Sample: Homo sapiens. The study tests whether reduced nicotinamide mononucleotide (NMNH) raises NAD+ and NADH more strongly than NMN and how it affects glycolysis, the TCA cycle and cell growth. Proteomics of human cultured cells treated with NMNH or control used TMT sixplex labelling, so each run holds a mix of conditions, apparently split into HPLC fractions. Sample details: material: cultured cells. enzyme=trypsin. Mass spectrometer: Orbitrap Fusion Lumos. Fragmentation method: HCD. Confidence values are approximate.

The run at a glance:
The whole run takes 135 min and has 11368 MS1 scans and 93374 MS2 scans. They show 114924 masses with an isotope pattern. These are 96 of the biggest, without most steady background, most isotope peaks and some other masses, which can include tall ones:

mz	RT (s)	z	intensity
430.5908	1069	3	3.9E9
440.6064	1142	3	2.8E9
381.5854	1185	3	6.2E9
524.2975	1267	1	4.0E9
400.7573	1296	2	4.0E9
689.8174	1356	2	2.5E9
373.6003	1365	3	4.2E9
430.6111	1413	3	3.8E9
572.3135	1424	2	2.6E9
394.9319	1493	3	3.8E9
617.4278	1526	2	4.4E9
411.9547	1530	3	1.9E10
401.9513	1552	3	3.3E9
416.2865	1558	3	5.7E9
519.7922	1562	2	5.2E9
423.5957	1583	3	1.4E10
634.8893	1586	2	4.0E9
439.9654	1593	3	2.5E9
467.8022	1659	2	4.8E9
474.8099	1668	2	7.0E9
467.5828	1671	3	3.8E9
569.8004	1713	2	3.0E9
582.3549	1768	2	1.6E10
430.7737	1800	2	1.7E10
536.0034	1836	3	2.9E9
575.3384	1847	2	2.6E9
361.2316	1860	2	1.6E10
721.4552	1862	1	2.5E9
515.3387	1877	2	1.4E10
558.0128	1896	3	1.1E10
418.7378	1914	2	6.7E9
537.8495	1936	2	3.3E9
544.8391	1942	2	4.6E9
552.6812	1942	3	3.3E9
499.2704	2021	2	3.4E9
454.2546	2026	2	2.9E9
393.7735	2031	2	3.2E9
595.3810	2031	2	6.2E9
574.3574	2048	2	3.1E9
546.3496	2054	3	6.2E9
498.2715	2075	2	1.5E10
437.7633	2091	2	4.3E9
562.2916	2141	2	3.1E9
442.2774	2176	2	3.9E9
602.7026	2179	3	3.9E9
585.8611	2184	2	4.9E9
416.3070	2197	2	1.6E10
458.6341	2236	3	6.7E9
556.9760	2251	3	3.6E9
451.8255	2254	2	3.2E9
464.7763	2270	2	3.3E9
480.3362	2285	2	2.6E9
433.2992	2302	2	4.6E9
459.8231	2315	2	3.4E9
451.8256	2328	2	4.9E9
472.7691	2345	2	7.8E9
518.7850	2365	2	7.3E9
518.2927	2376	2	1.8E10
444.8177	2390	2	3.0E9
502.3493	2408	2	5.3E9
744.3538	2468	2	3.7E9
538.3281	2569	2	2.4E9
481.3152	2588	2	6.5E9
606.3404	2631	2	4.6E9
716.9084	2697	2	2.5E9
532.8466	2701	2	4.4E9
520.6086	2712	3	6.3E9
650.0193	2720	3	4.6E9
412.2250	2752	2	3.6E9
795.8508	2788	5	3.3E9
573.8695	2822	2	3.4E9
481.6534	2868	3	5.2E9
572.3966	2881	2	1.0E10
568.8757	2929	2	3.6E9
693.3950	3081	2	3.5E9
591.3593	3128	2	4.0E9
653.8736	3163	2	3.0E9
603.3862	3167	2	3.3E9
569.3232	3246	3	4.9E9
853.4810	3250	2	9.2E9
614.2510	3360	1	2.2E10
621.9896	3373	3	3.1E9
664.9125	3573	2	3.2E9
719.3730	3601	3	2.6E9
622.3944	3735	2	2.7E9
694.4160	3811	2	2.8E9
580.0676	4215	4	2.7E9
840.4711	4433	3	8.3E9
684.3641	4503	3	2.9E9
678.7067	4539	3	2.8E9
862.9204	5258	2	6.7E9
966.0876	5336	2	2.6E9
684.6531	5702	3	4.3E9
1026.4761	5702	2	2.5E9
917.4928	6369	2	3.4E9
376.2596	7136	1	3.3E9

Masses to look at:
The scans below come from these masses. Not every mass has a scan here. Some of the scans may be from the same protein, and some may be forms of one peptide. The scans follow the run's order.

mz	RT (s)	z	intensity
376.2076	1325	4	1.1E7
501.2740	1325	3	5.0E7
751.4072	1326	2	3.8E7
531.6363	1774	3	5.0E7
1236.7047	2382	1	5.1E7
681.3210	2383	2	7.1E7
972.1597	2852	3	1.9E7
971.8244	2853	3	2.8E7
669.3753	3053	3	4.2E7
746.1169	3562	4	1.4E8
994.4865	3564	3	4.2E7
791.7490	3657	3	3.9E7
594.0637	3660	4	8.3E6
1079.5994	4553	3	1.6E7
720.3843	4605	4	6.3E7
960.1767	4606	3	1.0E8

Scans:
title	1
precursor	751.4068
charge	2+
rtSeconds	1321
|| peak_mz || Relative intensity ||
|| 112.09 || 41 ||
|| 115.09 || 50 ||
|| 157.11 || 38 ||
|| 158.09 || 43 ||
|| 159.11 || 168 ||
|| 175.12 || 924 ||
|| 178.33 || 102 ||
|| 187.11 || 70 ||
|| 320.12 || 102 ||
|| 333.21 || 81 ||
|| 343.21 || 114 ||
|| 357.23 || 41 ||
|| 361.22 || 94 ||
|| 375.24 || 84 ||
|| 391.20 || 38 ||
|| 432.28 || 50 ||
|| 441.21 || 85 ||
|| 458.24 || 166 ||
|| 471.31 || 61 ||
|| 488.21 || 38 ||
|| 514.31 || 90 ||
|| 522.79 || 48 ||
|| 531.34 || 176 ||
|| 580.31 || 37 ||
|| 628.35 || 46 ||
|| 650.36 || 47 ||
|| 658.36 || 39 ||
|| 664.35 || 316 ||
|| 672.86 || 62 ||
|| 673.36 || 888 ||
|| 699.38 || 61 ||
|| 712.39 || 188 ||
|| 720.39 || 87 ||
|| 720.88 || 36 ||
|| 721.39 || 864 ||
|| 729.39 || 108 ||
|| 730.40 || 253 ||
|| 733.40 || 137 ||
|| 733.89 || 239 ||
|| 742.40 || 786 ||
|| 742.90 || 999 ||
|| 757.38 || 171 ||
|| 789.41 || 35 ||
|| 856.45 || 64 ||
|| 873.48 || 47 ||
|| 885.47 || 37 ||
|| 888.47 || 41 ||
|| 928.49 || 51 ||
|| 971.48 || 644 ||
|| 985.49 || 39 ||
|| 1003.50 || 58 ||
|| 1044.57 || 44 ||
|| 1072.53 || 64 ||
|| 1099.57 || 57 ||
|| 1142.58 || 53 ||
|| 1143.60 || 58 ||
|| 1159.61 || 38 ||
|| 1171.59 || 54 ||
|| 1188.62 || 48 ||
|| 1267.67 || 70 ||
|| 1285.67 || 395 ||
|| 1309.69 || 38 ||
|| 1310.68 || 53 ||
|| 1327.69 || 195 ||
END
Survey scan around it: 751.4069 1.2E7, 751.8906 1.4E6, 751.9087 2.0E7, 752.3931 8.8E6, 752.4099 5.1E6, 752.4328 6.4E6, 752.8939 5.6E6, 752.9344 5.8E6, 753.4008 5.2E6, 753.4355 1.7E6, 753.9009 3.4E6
Ion assignments: 175.12 -> y1, 531.34 -> y4, 1044.57 -> y9, 522.79 -> y9++, 1159.61 -> y10, 580.31 -> y10++, 658.36 -> y11++, 187.11 -> b2, 343.21 -> b3, 458.24 -> b4, 628.35 -> b6, 757.38 -> b7, 856.45 -> b8, 971.48 -> b9, 1072.53 -> b10, 1171.59 -> b11, 1327.69 -> b12, 664.35 -> b12++, 157.11 -> y1-H2O, 158.09 -> y1-NH3, 514.31 -> y4-NH3, 928.49 -> y8-NH3, 1142.58 -> y10-NH3, 699.38 -> y12-NH3++, 441.21 -> b4-NH3, 1309.69 -> b12-H2O, 1310.68 -> b12-NH3, 159.11 -> a2, 729.39 -> a7, 1143.60 -> a11, 742.40 -> precursor-H2O++, 742.90 -> precursor-NH3++, 357.23 -> internal-TVR, 112.09 -> R-NH3 immonium
Best candidate: SVRDVAEVDTVRR
ID confidence: 99%
Source protein: Plectin (PLEC, Q15149)

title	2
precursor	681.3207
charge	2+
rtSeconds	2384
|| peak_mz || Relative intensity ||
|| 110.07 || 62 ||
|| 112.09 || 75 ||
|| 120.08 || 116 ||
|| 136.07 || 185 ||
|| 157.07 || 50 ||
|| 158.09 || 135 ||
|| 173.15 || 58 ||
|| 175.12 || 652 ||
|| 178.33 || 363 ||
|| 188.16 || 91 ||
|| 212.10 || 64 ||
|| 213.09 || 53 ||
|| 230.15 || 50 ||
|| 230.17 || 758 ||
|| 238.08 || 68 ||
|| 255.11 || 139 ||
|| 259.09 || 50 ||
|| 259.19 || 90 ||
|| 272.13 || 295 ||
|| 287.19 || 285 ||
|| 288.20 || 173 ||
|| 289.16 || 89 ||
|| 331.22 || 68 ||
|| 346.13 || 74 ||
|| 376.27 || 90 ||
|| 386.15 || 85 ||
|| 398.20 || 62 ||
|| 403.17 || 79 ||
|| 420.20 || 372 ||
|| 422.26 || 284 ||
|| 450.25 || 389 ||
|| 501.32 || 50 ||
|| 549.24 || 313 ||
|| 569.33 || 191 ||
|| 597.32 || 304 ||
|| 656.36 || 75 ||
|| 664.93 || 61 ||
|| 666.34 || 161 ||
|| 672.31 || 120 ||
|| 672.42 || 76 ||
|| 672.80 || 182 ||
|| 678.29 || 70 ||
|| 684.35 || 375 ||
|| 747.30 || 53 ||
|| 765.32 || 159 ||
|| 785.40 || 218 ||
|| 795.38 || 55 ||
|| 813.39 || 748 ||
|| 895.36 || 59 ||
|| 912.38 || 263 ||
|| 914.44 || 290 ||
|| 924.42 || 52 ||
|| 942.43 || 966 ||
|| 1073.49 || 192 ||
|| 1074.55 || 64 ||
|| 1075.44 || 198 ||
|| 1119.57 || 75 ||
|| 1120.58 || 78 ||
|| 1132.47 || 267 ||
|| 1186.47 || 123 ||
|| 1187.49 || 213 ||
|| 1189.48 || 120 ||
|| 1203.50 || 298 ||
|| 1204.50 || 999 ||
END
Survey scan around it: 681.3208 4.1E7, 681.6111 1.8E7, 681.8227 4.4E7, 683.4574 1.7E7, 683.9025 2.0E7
Ion assignments: 175.12 -> y1, 289.16 -> y2, 420.20 -> y3, 549.24 -> y4, 678.29 -> y5, 765.32 -> y6, 912.38 -> y7, 1075.44 -> y8, 287.19 -> b1, 450.25 -> b2, 597.32 -> b3, 684.35 -> b4, 813.39 -> b5, 942.43 -> b6, 1073.49 -> b7, 158.09 -> y1-NH3, 272.13 -> y2-NH3, 403.17 -> y3-NH3, 747.30 -> y6-H2O, 895.36 -> y7-NH3, 666.34 -> b4-H2O, 795.38 -> b5-H2O, 924.42 -> b6-H2O, 259.19 -> a1, 422.26 -> a2, 569.33 -> a3, 656.36 -> a4, 785.40 -> a5, 914.44 -> a6, 672.31 -> precursor-H2O++, 672.80 -> precursor-NH3++, 259.09 -> internal-EE, 346.13 -> internal-SEE, 112.09 -> R-NH3 immonium, 120.08 -> F immonium, 136.07 -> Y immonium, 230.17 -> intact tag
Best candidate: (tmt)-GYFSEEMNR
ID confidence: 99%
Source protein: Plectin (PLEC, Q15149)

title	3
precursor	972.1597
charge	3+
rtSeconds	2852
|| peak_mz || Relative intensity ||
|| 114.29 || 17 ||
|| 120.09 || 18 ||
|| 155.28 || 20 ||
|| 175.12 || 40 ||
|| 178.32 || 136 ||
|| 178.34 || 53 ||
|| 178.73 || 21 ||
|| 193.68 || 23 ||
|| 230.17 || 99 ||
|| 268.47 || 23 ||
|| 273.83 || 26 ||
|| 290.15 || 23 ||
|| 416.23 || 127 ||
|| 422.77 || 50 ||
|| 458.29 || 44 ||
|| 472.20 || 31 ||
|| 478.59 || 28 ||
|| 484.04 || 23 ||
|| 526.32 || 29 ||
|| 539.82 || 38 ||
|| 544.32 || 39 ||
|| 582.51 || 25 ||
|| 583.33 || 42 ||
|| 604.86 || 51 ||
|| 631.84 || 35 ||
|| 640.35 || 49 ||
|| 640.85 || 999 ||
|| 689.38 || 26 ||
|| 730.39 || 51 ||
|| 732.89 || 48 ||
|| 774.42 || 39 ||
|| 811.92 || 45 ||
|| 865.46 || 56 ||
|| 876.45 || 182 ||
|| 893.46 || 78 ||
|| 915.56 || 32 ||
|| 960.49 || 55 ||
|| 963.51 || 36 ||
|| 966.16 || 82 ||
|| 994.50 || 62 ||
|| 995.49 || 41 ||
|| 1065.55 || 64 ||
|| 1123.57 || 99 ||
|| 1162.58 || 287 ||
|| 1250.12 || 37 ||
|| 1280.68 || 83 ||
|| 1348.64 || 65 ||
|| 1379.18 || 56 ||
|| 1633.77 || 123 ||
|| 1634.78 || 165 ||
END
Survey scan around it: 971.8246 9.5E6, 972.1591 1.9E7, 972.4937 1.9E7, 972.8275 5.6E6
Ion assignments: 175.12 -> y1, 544.32 -> y4, 730.39 -> y6, 893.46 -> y7, 994.50 -> y8, 1065.55 -> y9, 1162.58 -> y10, 1348.64 -> y12, 1633.77 -> y15, 416.23 -> b2, 422.77 -> b4++, 915.56 -> b5, 458.29 -> b5++, 539.82 -> b6++, 583.33 -> b7++, 1280.68 -> b8, 640.85 -> b8++, 689.38 -> b9++, 732.89 -> b10++, 811.92 -> b12++, 876.45 -> b13++, 960.49 -> b15++, 631.84 -> b8-H2O++, 774.42 -> b11-H2O++, 966.16 -> precursor-NH3+++, 472.20 -> internal-PSTGE, 230.17 -> intact tag, 1634.78 -> y15 isotope
Best candidate: (tmt)-ADAK(tmt)AYSDPSTGEPATYGELQQR picked at isotope +1
ID confidence: 99%
Source protein: Plectin (PLEC, Q15149)

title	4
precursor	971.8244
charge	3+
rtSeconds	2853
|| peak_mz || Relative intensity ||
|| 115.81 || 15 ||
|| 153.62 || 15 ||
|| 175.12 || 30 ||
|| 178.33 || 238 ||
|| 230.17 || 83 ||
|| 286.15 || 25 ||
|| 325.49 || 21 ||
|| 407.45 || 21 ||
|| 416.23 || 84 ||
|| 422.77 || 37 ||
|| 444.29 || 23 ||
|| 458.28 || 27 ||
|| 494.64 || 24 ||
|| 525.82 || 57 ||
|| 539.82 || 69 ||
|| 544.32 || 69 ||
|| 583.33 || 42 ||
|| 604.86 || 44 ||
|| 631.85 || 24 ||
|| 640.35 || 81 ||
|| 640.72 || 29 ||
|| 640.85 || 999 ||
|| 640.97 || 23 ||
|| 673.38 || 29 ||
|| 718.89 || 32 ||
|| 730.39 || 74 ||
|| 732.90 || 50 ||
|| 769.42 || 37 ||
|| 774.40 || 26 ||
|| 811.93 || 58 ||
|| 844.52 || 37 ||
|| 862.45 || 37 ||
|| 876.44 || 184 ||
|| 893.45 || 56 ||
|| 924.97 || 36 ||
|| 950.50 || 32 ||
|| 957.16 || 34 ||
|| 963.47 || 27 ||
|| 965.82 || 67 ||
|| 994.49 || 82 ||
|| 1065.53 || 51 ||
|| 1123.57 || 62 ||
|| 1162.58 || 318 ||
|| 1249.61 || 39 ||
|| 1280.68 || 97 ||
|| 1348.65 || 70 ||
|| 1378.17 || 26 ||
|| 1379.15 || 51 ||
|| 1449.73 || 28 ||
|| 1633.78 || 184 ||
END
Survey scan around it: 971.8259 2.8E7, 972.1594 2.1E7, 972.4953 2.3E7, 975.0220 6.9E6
Ion assignments: 175.12 -> y1, 544.32 -> y4, 730.39 -> y6, 893.45 -> y7, 994.49 -> y8, 1065.53 -> y9, 1162.58 -> y10, 1348.65 -> y12, 1633.78 -> y15, 1249.61 -> y21++, 416.23 -> b2, 844.52 -> b4, 422.77 -> b4++, 458.28 -> b5++, 539.82 -> b6++, 583.33 -> b7++, 1280.68 -> b8, 640.85 -> b8++, 732.90 -> b10++, 811.93 -> b12++, 876.44 -> b13++, 924.97 -> b14++, 286.15 -> y2-NH3, 631.85 -> b8-H2O++, 774.40 -> b11-H2O++, 965.82 -> precursor-H2O+++, 230.17 -> intact tag
Best candidate: (tmt)-ADAK(tmt)AYSDPSTGEPATYGELQQR
ID confidence: 99%
Source protein: Plectin (PLEC, Q15149)

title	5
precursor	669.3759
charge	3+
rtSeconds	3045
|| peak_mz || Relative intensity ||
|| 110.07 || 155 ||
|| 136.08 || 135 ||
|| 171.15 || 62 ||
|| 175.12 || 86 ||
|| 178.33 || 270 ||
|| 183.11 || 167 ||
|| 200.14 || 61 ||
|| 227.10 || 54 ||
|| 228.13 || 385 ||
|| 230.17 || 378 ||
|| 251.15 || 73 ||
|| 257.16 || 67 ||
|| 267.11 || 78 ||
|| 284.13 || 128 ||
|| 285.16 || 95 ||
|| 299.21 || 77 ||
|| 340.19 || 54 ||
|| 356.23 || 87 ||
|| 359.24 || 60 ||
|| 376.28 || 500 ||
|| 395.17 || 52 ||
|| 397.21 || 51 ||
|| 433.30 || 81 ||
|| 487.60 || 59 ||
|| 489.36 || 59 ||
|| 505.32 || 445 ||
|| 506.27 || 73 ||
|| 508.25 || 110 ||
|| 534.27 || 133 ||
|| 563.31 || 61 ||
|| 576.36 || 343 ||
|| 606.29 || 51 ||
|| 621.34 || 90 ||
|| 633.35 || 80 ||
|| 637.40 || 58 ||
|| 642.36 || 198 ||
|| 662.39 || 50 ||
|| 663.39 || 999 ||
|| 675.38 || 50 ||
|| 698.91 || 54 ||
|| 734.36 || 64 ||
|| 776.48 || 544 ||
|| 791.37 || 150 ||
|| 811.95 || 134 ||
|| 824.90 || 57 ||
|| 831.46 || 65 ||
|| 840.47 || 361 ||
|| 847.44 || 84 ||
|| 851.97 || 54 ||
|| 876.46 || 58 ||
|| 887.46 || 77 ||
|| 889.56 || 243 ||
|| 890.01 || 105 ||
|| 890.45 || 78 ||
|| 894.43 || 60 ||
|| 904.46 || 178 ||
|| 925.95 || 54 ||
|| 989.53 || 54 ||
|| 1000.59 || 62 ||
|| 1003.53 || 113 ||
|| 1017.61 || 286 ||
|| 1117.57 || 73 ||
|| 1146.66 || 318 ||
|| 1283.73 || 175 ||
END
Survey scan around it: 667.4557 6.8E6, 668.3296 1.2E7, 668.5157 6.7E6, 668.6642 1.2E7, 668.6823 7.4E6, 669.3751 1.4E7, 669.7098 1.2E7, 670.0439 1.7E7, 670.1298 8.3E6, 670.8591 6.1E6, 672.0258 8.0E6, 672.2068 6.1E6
Ion assignments: 376.28 -> y1, 505.32 -> y2, 576.36 -> y3, 663.39 -> y4, 776.48 -> y5, 889.56 -> y6, 1017.61 -> y7, 1146.66 -> y8, 1283.73 -> y9, 642.36 -> y9++, 698.91 -> y10++, 811.95 -> y12++, 840.47 -> y13++, 890.01 -> y14++, 228.13 -> b3, 1117.57 -> b11, 1000.59 -> y7-NH3, 831.46 -> y13-H2O++, 200.14 -> a3, 227.10 -> internal-PE, 251.15 -> internal-LH, 267.11 -> internal-HE, 284.13 -> internal-GPE, 340.19 -> internal-PEL, 395.17 -> internal-HEQ, 397.21 -> internal-GPEL, 508.25 -> internal-LHEQ, 606.29 -> internal-PELHE, 110.07 -> H immonium, 230.17 -> intact tag
Best candidate: AGVVGPELHEQLLSAEK(tmt)
ID confidence: 99%
Source protein: Plectin (PLEC, Q15149)

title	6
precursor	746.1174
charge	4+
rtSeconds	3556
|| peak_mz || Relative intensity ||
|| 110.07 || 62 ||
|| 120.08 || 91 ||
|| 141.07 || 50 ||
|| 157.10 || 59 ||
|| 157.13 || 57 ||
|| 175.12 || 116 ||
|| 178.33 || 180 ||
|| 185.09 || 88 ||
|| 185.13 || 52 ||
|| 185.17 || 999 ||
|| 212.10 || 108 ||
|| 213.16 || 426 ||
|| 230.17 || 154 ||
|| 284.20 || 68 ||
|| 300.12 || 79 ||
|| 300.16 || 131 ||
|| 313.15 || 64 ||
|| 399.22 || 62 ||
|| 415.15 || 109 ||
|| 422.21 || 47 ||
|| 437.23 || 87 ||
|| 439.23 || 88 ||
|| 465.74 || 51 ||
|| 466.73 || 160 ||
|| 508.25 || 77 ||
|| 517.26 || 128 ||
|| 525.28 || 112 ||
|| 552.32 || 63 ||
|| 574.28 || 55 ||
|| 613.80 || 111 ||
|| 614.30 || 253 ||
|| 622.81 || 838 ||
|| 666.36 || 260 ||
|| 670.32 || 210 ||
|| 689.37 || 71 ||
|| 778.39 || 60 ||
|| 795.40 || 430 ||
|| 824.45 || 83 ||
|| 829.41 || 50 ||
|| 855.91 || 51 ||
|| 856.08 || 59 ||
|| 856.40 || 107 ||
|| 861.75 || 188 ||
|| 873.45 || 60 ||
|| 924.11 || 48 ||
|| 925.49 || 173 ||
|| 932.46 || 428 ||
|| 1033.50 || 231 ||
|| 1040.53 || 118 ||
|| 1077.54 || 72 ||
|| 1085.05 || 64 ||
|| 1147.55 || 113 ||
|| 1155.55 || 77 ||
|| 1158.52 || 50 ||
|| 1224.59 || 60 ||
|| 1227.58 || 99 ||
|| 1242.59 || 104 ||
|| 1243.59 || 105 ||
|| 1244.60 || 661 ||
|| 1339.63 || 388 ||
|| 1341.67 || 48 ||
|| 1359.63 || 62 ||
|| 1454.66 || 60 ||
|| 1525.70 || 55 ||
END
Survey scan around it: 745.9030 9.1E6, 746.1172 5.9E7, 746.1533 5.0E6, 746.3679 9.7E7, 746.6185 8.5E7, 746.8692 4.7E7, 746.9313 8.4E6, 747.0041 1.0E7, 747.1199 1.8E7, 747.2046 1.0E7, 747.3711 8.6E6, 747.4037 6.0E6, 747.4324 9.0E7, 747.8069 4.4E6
Ion assignments: 175.12 -> y1, 439.23 -> y3, 552.32 -> y4, 666.36 -> y5, 795.40 -> y6, 932.46 -> y7, 466.73 -> y7++, 1033.50 -> y8, 517.26 -> y8++, 1147.55 -> y9, 574.28 -> y9++, 1244.60 -> y10, 622.81 -> y10++, 1359.63 -> y11, 1085.05 -> y16++, 1243.59 -> y19++, 861.75 -> y20+++, 213.16 -> b2, 284.20 -> b3, 399.22 -> b4, 508.25 -> y8-H2O++, 1227.58 -> y10-NH3, 613.80 -> y10-H2O++, 614.30 -> y10-NH3++, 185.17 -> a2, 157.10 -> internal-PS-CO, 157.13 -> internal-LA-CO, 185.09 -> internal-PS, 185.13 -> internal-LA, 212.10 -> internal-PN, 300.12 -> internal-DPS, 300.16 -> internal-LAD, 313.15 -> internal-PNT, 415.15 -> internal-DPSD, 689.37 -> internal-DDTK(tmt), 873.45 -> internal-PSDDTK(tmt), 110.07 -> H immonium, 120.08 -> F immonium, 230.17 -> intact tag
Best candidate: VLADPSDDTK(tmt)GFFDPNTHENLTYR
ID confidence: 99%
Source protein: Plectin (PLEC, Q15149)

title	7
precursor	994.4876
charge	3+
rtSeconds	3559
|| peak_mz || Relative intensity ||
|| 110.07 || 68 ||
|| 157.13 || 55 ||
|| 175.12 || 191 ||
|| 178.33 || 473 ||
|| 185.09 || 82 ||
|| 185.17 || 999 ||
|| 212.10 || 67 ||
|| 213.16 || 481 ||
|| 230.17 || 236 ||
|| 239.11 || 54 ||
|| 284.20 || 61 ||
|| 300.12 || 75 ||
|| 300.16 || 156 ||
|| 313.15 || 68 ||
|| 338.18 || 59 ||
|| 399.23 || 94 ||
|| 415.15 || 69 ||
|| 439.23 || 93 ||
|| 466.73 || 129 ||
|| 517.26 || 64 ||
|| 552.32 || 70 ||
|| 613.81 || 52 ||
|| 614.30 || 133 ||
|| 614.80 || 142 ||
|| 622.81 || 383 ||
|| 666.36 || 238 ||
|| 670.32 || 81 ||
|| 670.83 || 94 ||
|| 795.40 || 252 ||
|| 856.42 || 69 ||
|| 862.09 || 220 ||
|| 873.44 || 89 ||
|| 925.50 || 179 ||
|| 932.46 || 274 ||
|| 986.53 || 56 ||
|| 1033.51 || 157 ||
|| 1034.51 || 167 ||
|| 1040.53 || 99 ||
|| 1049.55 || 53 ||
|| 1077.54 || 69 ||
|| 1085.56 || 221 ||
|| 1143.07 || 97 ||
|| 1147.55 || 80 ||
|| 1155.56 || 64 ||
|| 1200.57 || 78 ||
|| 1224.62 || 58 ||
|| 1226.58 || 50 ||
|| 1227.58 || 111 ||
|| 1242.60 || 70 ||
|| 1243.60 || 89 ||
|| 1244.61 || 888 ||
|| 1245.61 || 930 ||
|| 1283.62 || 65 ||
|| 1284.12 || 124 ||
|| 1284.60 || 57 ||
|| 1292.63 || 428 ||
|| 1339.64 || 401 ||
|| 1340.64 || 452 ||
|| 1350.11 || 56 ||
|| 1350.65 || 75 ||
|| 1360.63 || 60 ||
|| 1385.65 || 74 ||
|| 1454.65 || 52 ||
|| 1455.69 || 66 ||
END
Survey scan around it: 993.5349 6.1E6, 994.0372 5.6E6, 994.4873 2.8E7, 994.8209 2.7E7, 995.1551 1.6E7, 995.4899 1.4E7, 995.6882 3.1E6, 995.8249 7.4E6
Same neutral mass as scan 6, in a different charge state and at about the same time. Recurring here: that scan's y7, y7++, y8, y8++, y9, y10, y10++ and y19++.
Ion assignments: 175.12 -> y1, 338.18 -> y2, 439.23 -> y3, 552.32 -> y4, 666.36 -> y5, 795.40 -> y6, 932.46 -> y7, 466.73 -> y7++, 1033.51 -> y8, 517.26 -> y8++, 1147.55 -> y9, 1244.61 -> y10, 622.81 -> y10++, 1243.60 -> y19++, 213.16 -> b2, 284.20 -> b3, 399.23 -> b4, 1226.58 -> y10-H2O, 1227.58 -> y10-NH3, 613.81 -> y10-H2O++, 614.30 -> y10-NH3++, 1283.62 -> y20-NH3++, 1340.64 -> y21-H2O++, 185.17 -> a2, 185.09 -> internal-PS, 212.10 -> internal-PN, 239.11 -> internal-TH, 300.12 -> internal-DPS, 300.16 -> internal-LAD, 313.15 -> internal-PNT, 415.15 -> internal-DPSD, 110.07 -> H immonium, 230.17 -> intact tag, 614.80 -> y10-NH3++ isotope, 1034.51 -> y8 isotope, 1245.61 -> y10 isotope, 1284.12 -> y20-NH3++ isotope
Best candidate: VLADPSDDTK(tmt)GFFDPNTHENLTYR
ID confidence: 99%
Source protein: Plectin (PLEC, Q15149)

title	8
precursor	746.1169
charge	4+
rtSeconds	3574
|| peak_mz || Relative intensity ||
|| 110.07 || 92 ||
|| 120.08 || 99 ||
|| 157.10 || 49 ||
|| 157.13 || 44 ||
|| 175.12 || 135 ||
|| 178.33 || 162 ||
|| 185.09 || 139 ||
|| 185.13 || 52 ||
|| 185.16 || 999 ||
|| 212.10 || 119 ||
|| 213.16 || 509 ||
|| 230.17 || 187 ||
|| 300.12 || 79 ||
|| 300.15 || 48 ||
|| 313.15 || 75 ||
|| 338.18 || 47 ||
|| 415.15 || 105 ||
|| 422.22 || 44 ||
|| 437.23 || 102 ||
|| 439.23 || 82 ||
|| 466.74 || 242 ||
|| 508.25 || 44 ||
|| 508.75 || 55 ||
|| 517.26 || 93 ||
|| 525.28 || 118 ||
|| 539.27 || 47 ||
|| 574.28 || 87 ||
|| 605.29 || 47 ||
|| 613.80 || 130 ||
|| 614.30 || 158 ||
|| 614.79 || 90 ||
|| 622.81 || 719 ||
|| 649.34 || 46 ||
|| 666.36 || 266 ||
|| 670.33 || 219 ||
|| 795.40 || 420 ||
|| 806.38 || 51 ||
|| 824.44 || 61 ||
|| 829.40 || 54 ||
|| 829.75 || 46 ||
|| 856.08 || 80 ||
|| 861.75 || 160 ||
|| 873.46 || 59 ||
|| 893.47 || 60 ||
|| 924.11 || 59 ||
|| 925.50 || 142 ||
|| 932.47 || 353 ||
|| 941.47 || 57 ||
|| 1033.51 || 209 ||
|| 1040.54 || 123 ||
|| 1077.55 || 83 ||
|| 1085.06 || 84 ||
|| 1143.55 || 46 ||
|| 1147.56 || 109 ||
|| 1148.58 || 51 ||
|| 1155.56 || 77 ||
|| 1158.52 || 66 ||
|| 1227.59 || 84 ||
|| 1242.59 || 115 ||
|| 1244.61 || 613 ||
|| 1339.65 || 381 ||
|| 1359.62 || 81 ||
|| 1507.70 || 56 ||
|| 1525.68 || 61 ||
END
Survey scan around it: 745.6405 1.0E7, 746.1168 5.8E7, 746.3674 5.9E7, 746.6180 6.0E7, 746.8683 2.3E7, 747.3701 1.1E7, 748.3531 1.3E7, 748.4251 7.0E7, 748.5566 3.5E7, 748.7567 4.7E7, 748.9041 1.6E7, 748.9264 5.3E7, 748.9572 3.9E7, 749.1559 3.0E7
The same precursor as scan 6 and at about the same time. Recurring here: scan 6's y8++, y9, y9++, y10, y10++, y11, y16++ and y20+++.
Ion assignments: 175.12 -> y1, 338.18 -> y2, 439.23 -> y3, 666.36 -> y5, 795.40 -> y6, 932.47 -> y7, 466.74 -> y7++, 1033.51 -> y8, 517.26 -> y8++, 1147.56 -> y9, 574.28 -> y9++, 1244.61 -> y10, 622.81 -> y10++, 1359.62 -> y11, 1085.06 -> y16++, 829.40 -> y19+++, 861.75 -> y20+++, 213.16 -> b2, 649.34 -> y5-NH3, 508.25 -> y8-H2O++, 508.75 -> y8-NH3++, 1227.59 -> y10-NH3, 613.80 -> y10-H2O++, 614.30 -> y10-NH3++, 185.16 -> a2, 157.10 -> internal-PS-CO, 157.13 -> internal-LA-CO, 185.09 -> internal-PS, 185.13 -> internal-LA, 212.10 -> internal-PN, 300.12 -> internal-DPS, 313.15 -> internal-PNT, 415.15 -> internal-DPSD, 873.46 -> internal-PSDDTK(tmt), 110.07 -> H immonium, 120.08 -> F immonium, 230.17 -> intact tag
Best candidate: VLADPSDDTK(tmt)GFFDPNTHENLTYR
ID confidence: 99%
Source protein: Plectin (PLEC, Q15149)

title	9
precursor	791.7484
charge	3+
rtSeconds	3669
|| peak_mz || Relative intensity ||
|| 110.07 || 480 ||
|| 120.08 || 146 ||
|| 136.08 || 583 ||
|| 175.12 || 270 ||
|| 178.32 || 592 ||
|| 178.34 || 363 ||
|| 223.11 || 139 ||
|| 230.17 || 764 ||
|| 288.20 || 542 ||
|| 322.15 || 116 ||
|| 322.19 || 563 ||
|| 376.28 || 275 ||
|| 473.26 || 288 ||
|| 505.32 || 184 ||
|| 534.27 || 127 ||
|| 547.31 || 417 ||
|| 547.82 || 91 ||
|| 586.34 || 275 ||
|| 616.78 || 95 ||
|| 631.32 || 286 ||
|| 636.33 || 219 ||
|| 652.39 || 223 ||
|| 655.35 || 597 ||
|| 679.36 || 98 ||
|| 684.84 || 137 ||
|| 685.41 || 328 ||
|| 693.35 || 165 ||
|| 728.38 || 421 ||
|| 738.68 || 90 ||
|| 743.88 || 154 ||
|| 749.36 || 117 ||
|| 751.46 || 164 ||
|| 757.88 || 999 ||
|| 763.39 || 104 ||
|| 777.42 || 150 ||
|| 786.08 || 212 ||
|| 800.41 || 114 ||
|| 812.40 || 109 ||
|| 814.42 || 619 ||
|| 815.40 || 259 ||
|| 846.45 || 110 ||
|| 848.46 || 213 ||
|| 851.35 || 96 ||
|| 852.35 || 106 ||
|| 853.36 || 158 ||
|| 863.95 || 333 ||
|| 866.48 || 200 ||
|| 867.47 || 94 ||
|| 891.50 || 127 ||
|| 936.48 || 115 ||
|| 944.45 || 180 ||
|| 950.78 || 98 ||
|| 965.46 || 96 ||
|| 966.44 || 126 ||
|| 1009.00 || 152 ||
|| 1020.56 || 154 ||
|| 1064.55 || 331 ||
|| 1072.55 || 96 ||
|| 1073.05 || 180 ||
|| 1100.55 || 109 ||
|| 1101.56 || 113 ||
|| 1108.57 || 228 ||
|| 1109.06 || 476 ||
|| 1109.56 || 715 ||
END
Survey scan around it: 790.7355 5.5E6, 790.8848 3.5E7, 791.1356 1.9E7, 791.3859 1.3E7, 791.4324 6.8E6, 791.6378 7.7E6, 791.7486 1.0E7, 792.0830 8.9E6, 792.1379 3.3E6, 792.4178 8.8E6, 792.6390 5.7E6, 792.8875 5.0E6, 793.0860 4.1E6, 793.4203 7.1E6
Ion assignments: 376.28 -> y1, 505.32 -> y2, 652.39 -> y3, 751.46 -> y4, 866.48 -> y5, 547.31 -> y7++, 655.35 -> y9++, 763.39 -> y11++, 473.26 -> b3, 586.34 -> b4, 685.41 -> b5, 848.46 -> b6, 1064.55 -> b8, 786.08 -> precursor-NH3+++, 120.08 -> F immonium, 136.08 -> Y immonium, 230.17 -> intact tag
Best candidate: (tmt)-GGELVYTDSEARDVFEK(tmt)
ID confidence: 99%
Source protein: Plectin (PLEC, Q15149)

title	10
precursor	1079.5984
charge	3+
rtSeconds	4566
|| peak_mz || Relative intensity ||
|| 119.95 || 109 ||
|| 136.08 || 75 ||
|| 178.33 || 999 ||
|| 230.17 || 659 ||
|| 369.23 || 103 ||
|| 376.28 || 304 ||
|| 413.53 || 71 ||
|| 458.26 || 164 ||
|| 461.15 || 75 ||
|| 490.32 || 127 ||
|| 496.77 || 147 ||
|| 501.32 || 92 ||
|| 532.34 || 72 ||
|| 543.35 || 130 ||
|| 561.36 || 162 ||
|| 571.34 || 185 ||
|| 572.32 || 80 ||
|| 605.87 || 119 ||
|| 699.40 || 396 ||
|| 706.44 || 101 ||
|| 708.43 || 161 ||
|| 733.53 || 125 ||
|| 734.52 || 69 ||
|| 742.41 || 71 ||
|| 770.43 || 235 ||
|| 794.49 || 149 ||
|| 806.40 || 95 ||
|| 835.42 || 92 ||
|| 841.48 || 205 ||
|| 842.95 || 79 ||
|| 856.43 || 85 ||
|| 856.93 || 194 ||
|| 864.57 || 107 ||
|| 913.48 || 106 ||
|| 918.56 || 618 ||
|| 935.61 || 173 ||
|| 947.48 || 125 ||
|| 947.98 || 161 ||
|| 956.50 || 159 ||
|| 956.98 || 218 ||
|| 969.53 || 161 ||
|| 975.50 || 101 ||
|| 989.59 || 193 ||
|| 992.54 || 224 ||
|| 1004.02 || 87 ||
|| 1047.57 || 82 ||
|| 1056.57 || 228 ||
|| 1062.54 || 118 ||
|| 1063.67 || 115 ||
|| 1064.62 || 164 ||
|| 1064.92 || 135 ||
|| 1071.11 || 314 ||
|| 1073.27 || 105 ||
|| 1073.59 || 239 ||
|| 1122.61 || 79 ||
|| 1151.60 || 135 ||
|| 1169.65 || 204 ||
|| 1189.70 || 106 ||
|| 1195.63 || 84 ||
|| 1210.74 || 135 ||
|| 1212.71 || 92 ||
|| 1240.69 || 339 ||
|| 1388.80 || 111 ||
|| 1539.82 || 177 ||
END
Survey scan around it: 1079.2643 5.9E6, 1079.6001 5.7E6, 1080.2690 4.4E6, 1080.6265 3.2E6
Ion assignments: 376.28 -> y1, 733.53 -> y2, 864.57 -> y3, 935.61 -> y4, 1063.67 -> y5, 532.34 -> y5++, 1210.74 -> y6, 605.87 -> y6++, 1073.59 -> y14++, 501.32 -> b3, 992.54 -> b7, 496.77 -> b7++, 856.43 -> b13++, 956.50 -> b15++, 975.50 -> b7-NH3, 947.48 -> b15-H2O++, 947.98 -> b15-NH3++, 1004.02 -> b16-H2O++, 136.08 -> Y immonium, 230.17 -> intact tag, 856.93 -> b13++ isotope
Best candidate: (tmt)-AVTGYRDPYTEQTISLFQAMK(tmt)K(tmt) picked at isotope +2
ID confidence: 90%
Not ruled out: (tmt)-AVTGYRDPYTEQ(deam)TISLFQAMK(tmt)K(tmt) picked at isotope +1 (5%)
A deamidated peptide is hard to tell from a heavier isotope of the unmodified one.
Source protein: Plectin (PLEC, Q15149)

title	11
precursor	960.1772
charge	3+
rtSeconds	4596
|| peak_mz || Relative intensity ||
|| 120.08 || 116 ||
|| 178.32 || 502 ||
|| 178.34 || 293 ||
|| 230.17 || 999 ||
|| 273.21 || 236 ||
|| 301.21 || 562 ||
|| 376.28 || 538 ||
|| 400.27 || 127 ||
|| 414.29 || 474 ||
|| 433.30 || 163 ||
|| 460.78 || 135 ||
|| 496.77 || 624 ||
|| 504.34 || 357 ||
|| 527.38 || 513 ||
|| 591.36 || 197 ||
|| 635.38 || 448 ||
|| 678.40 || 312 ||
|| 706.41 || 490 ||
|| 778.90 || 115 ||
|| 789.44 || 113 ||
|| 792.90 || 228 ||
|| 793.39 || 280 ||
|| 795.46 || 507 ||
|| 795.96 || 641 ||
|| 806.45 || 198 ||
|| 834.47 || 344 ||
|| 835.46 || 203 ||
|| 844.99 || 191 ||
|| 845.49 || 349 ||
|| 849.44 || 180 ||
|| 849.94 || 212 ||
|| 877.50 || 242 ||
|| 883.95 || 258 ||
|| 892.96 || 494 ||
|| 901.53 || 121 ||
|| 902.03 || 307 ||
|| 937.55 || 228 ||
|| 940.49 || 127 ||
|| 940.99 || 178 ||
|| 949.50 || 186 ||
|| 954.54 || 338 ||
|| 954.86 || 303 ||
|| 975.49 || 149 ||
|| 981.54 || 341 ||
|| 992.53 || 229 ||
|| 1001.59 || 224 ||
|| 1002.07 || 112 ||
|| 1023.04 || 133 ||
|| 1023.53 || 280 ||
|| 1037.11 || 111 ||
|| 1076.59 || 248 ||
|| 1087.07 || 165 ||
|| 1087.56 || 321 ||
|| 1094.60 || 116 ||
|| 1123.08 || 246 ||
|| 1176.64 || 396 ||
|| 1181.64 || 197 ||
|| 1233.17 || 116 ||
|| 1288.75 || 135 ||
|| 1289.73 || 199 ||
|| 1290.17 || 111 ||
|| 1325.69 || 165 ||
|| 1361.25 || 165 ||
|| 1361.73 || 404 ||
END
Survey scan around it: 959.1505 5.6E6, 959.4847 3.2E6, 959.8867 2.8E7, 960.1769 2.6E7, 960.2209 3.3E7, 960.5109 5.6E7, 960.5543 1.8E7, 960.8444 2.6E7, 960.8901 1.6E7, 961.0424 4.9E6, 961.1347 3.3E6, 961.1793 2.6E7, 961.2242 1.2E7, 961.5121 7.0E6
Ion assignments: 376.28 -> y1, 504.34 -> y2, 635.38 -> y3, 706.41 -> y4, 834.47 -> y5, 981.54 -> y6, 1181.64 -> y8, 301.21 -> b1, 400.27 -> b2, 992.53 -> b7, 496.77 -> b7++, 792.90 -> b13++, 849.44 -> b14++, 892.96 -> b15++, 949.50 -> b16++, 1023.04 -> b17++, 883.95 -> b15-H2O++, 940.49 -> b16-H2O++, 940.99 -> b16-NH3++, 273.21 -> a1, 120.08 -> F immonium, 230.17 -> intact tag, 793.39 -> b13++ isotope, 849.94 -> b14++ isotope
Best candidate: (tmt)-AVTGYRDPYSGSTISLFQAMQK(tmt)
ID confidence: 99%
Source protein: Plectin (PLEC, Q15149)
Further peaks fit a co-eluting peptide: (tmt)-AILPC(cam)IK(tmt)GYDVIAQAQSGTGK(tmt)/3 at m/z 959.89, with 414.29 -> b2, 433.30 -> y2, 527.38 -> b3, 591.36 -> y4, 678.40 -> y5, 806.45 -> y6, 877.50 -> y7, 1076.59 -> y9

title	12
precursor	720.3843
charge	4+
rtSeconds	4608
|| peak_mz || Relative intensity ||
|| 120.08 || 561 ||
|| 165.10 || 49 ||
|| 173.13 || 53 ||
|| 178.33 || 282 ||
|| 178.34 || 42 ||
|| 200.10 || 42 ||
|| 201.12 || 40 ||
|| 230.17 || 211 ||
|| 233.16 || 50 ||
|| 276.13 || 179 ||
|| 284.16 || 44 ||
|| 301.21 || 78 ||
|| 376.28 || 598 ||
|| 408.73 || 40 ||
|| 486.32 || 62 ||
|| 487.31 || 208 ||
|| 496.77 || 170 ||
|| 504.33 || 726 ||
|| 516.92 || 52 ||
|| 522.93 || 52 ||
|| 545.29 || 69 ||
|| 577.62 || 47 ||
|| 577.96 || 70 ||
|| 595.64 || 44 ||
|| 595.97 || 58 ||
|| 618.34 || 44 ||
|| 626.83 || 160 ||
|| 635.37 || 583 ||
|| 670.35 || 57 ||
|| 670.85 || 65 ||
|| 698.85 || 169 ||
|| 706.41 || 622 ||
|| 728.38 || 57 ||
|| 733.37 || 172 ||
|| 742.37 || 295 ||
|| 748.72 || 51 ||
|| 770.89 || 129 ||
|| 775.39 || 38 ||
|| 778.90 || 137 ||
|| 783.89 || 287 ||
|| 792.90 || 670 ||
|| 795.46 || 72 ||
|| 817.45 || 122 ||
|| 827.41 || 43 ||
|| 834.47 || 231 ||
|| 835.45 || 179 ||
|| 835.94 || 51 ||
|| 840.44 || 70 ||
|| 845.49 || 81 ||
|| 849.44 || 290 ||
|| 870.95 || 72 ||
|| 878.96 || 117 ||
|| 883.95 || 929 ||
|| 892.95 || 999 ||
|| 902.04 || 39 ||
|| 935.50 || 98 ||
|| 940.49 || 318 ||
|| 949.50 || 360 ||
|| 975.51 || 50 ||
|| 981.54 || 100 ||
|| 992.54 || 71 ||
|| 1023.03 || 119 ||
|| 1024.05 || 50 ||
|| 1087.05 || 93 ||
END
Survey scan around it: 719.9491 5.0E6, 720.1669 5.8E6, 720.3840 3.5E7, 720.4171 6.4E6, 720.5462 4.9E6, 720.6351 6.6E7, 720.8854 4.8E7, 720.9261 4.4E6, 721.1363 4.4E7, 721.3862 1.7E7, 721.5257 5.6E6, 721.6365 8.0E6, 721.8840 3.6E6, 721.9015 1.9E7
Same neutral mass as scan 11, in a different charge state and at about the same time. The peaks in common include that scan's b16++, b17++, y1, y2, y3, y4, y5 and y6.
Ion assignments: 376.28 -> y1, 504.33 -> y2, 635.37 -> y3, 706.41 -> y4, 834.47 -> y5, 981.54 -> y6, 301.21 -> b1, 992.54 -> b7, 496.77 -> b7++, 545.29 -> b8++, 626.83 -> b9++, 670.35 -> b10++, 698.85 -> b11++, 742.37 -> b12++, 792.90 -> b13++, 849.44 -> b14++, 892.95 -> b15++, 949.50 -> b16++, 1023.03 -> b17++, 1087.05 -> b18++, 486.32 -> y2-H2O, 487.31 -> y2-NH3, 817.45 -> y5-NH3, 975.51 -> b7-NH3, 733.37 -> b12-H2O++, 783.89 -> b13-H2O++, 840.44 -> b14-H2O++, 883.95 -> b15-H2O++, 940.49 -> b16-H2O++, 173.13 -> internal-VT-CO, 200.10 -> internal-QA, 201.12 -> internal-VT, 276.13 -> internal-FQ, 120.08 -> F immonium, 230.17 -> intact tag, 670.85 -> b10++ isotope
Best candidate: (tmt)-AVTGYRDPYSGSTISLFQAMQK(tmt)
ID confidence: 99%
Source protein: Plectin (PLEC, Q15149)

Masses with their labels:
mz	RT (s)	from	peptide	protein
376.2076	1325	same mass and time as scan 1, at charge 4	SVRDVAEVDTVRR	PLEC
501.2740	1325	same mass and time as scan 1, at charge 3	SVRDVAEVDTVRR	PLEC
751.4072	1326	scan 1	SVRDVAEVDTVRR	PLEC
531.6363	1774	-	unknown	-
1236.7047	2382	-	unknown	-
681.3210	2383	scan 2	(tmt)-GYFSEEMNR	PLEC
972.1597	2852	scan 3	(tmt)-ADAK(tmt)AYSDPSTGEPATYGELQQR picked at isotope +1	PLEC
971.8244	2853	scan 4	(tmt)-ADAK(tmt)AYSDPSTGEPATYGELQQR	PLEC
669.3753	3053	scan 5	AGVVGPELHEQLLSAEK(tmt)	PLEC
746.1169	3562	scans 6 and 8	VLADPSDDTK(tmt)GFFDPNTHENLTYR	PLEC
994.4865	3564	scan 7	VLADPSDDTK(tmt)GFFDPNTHENLTYR	PLEC
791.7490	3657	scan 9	(tmt)-GGELVYTDSEARDVFEK(tmt)	PLEC
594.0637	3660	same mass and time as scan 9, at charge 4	(tmt)-GGELVYTDSEARDVFEK(tmt)	PLEC
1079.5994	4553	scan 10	(tmt)-AVTGYRDPYTEQTISLFQAMK(tmt)K(tmt) picked at isotope +2	PLEC
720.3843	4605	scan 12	(tmt)-AVTGYRDPYSGSTISLFQAMQK(tmt)	PLEC
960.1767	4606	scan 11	(tmt)-AVTGYRDPYSGSTISLFQAMQK(tmt)	PLEC

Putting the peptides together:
- Scans 1, 2, 3, 4, 5, 6, 7, 8, 9, 10, 11 and 12: 8 peptides of Plectin (PLEC, Q15149). These scans cover residues 3028-3044, 3143-3155, 3313-3335, 3552-3590, 3629-3661 and 3904-3925 of its 4684 residues.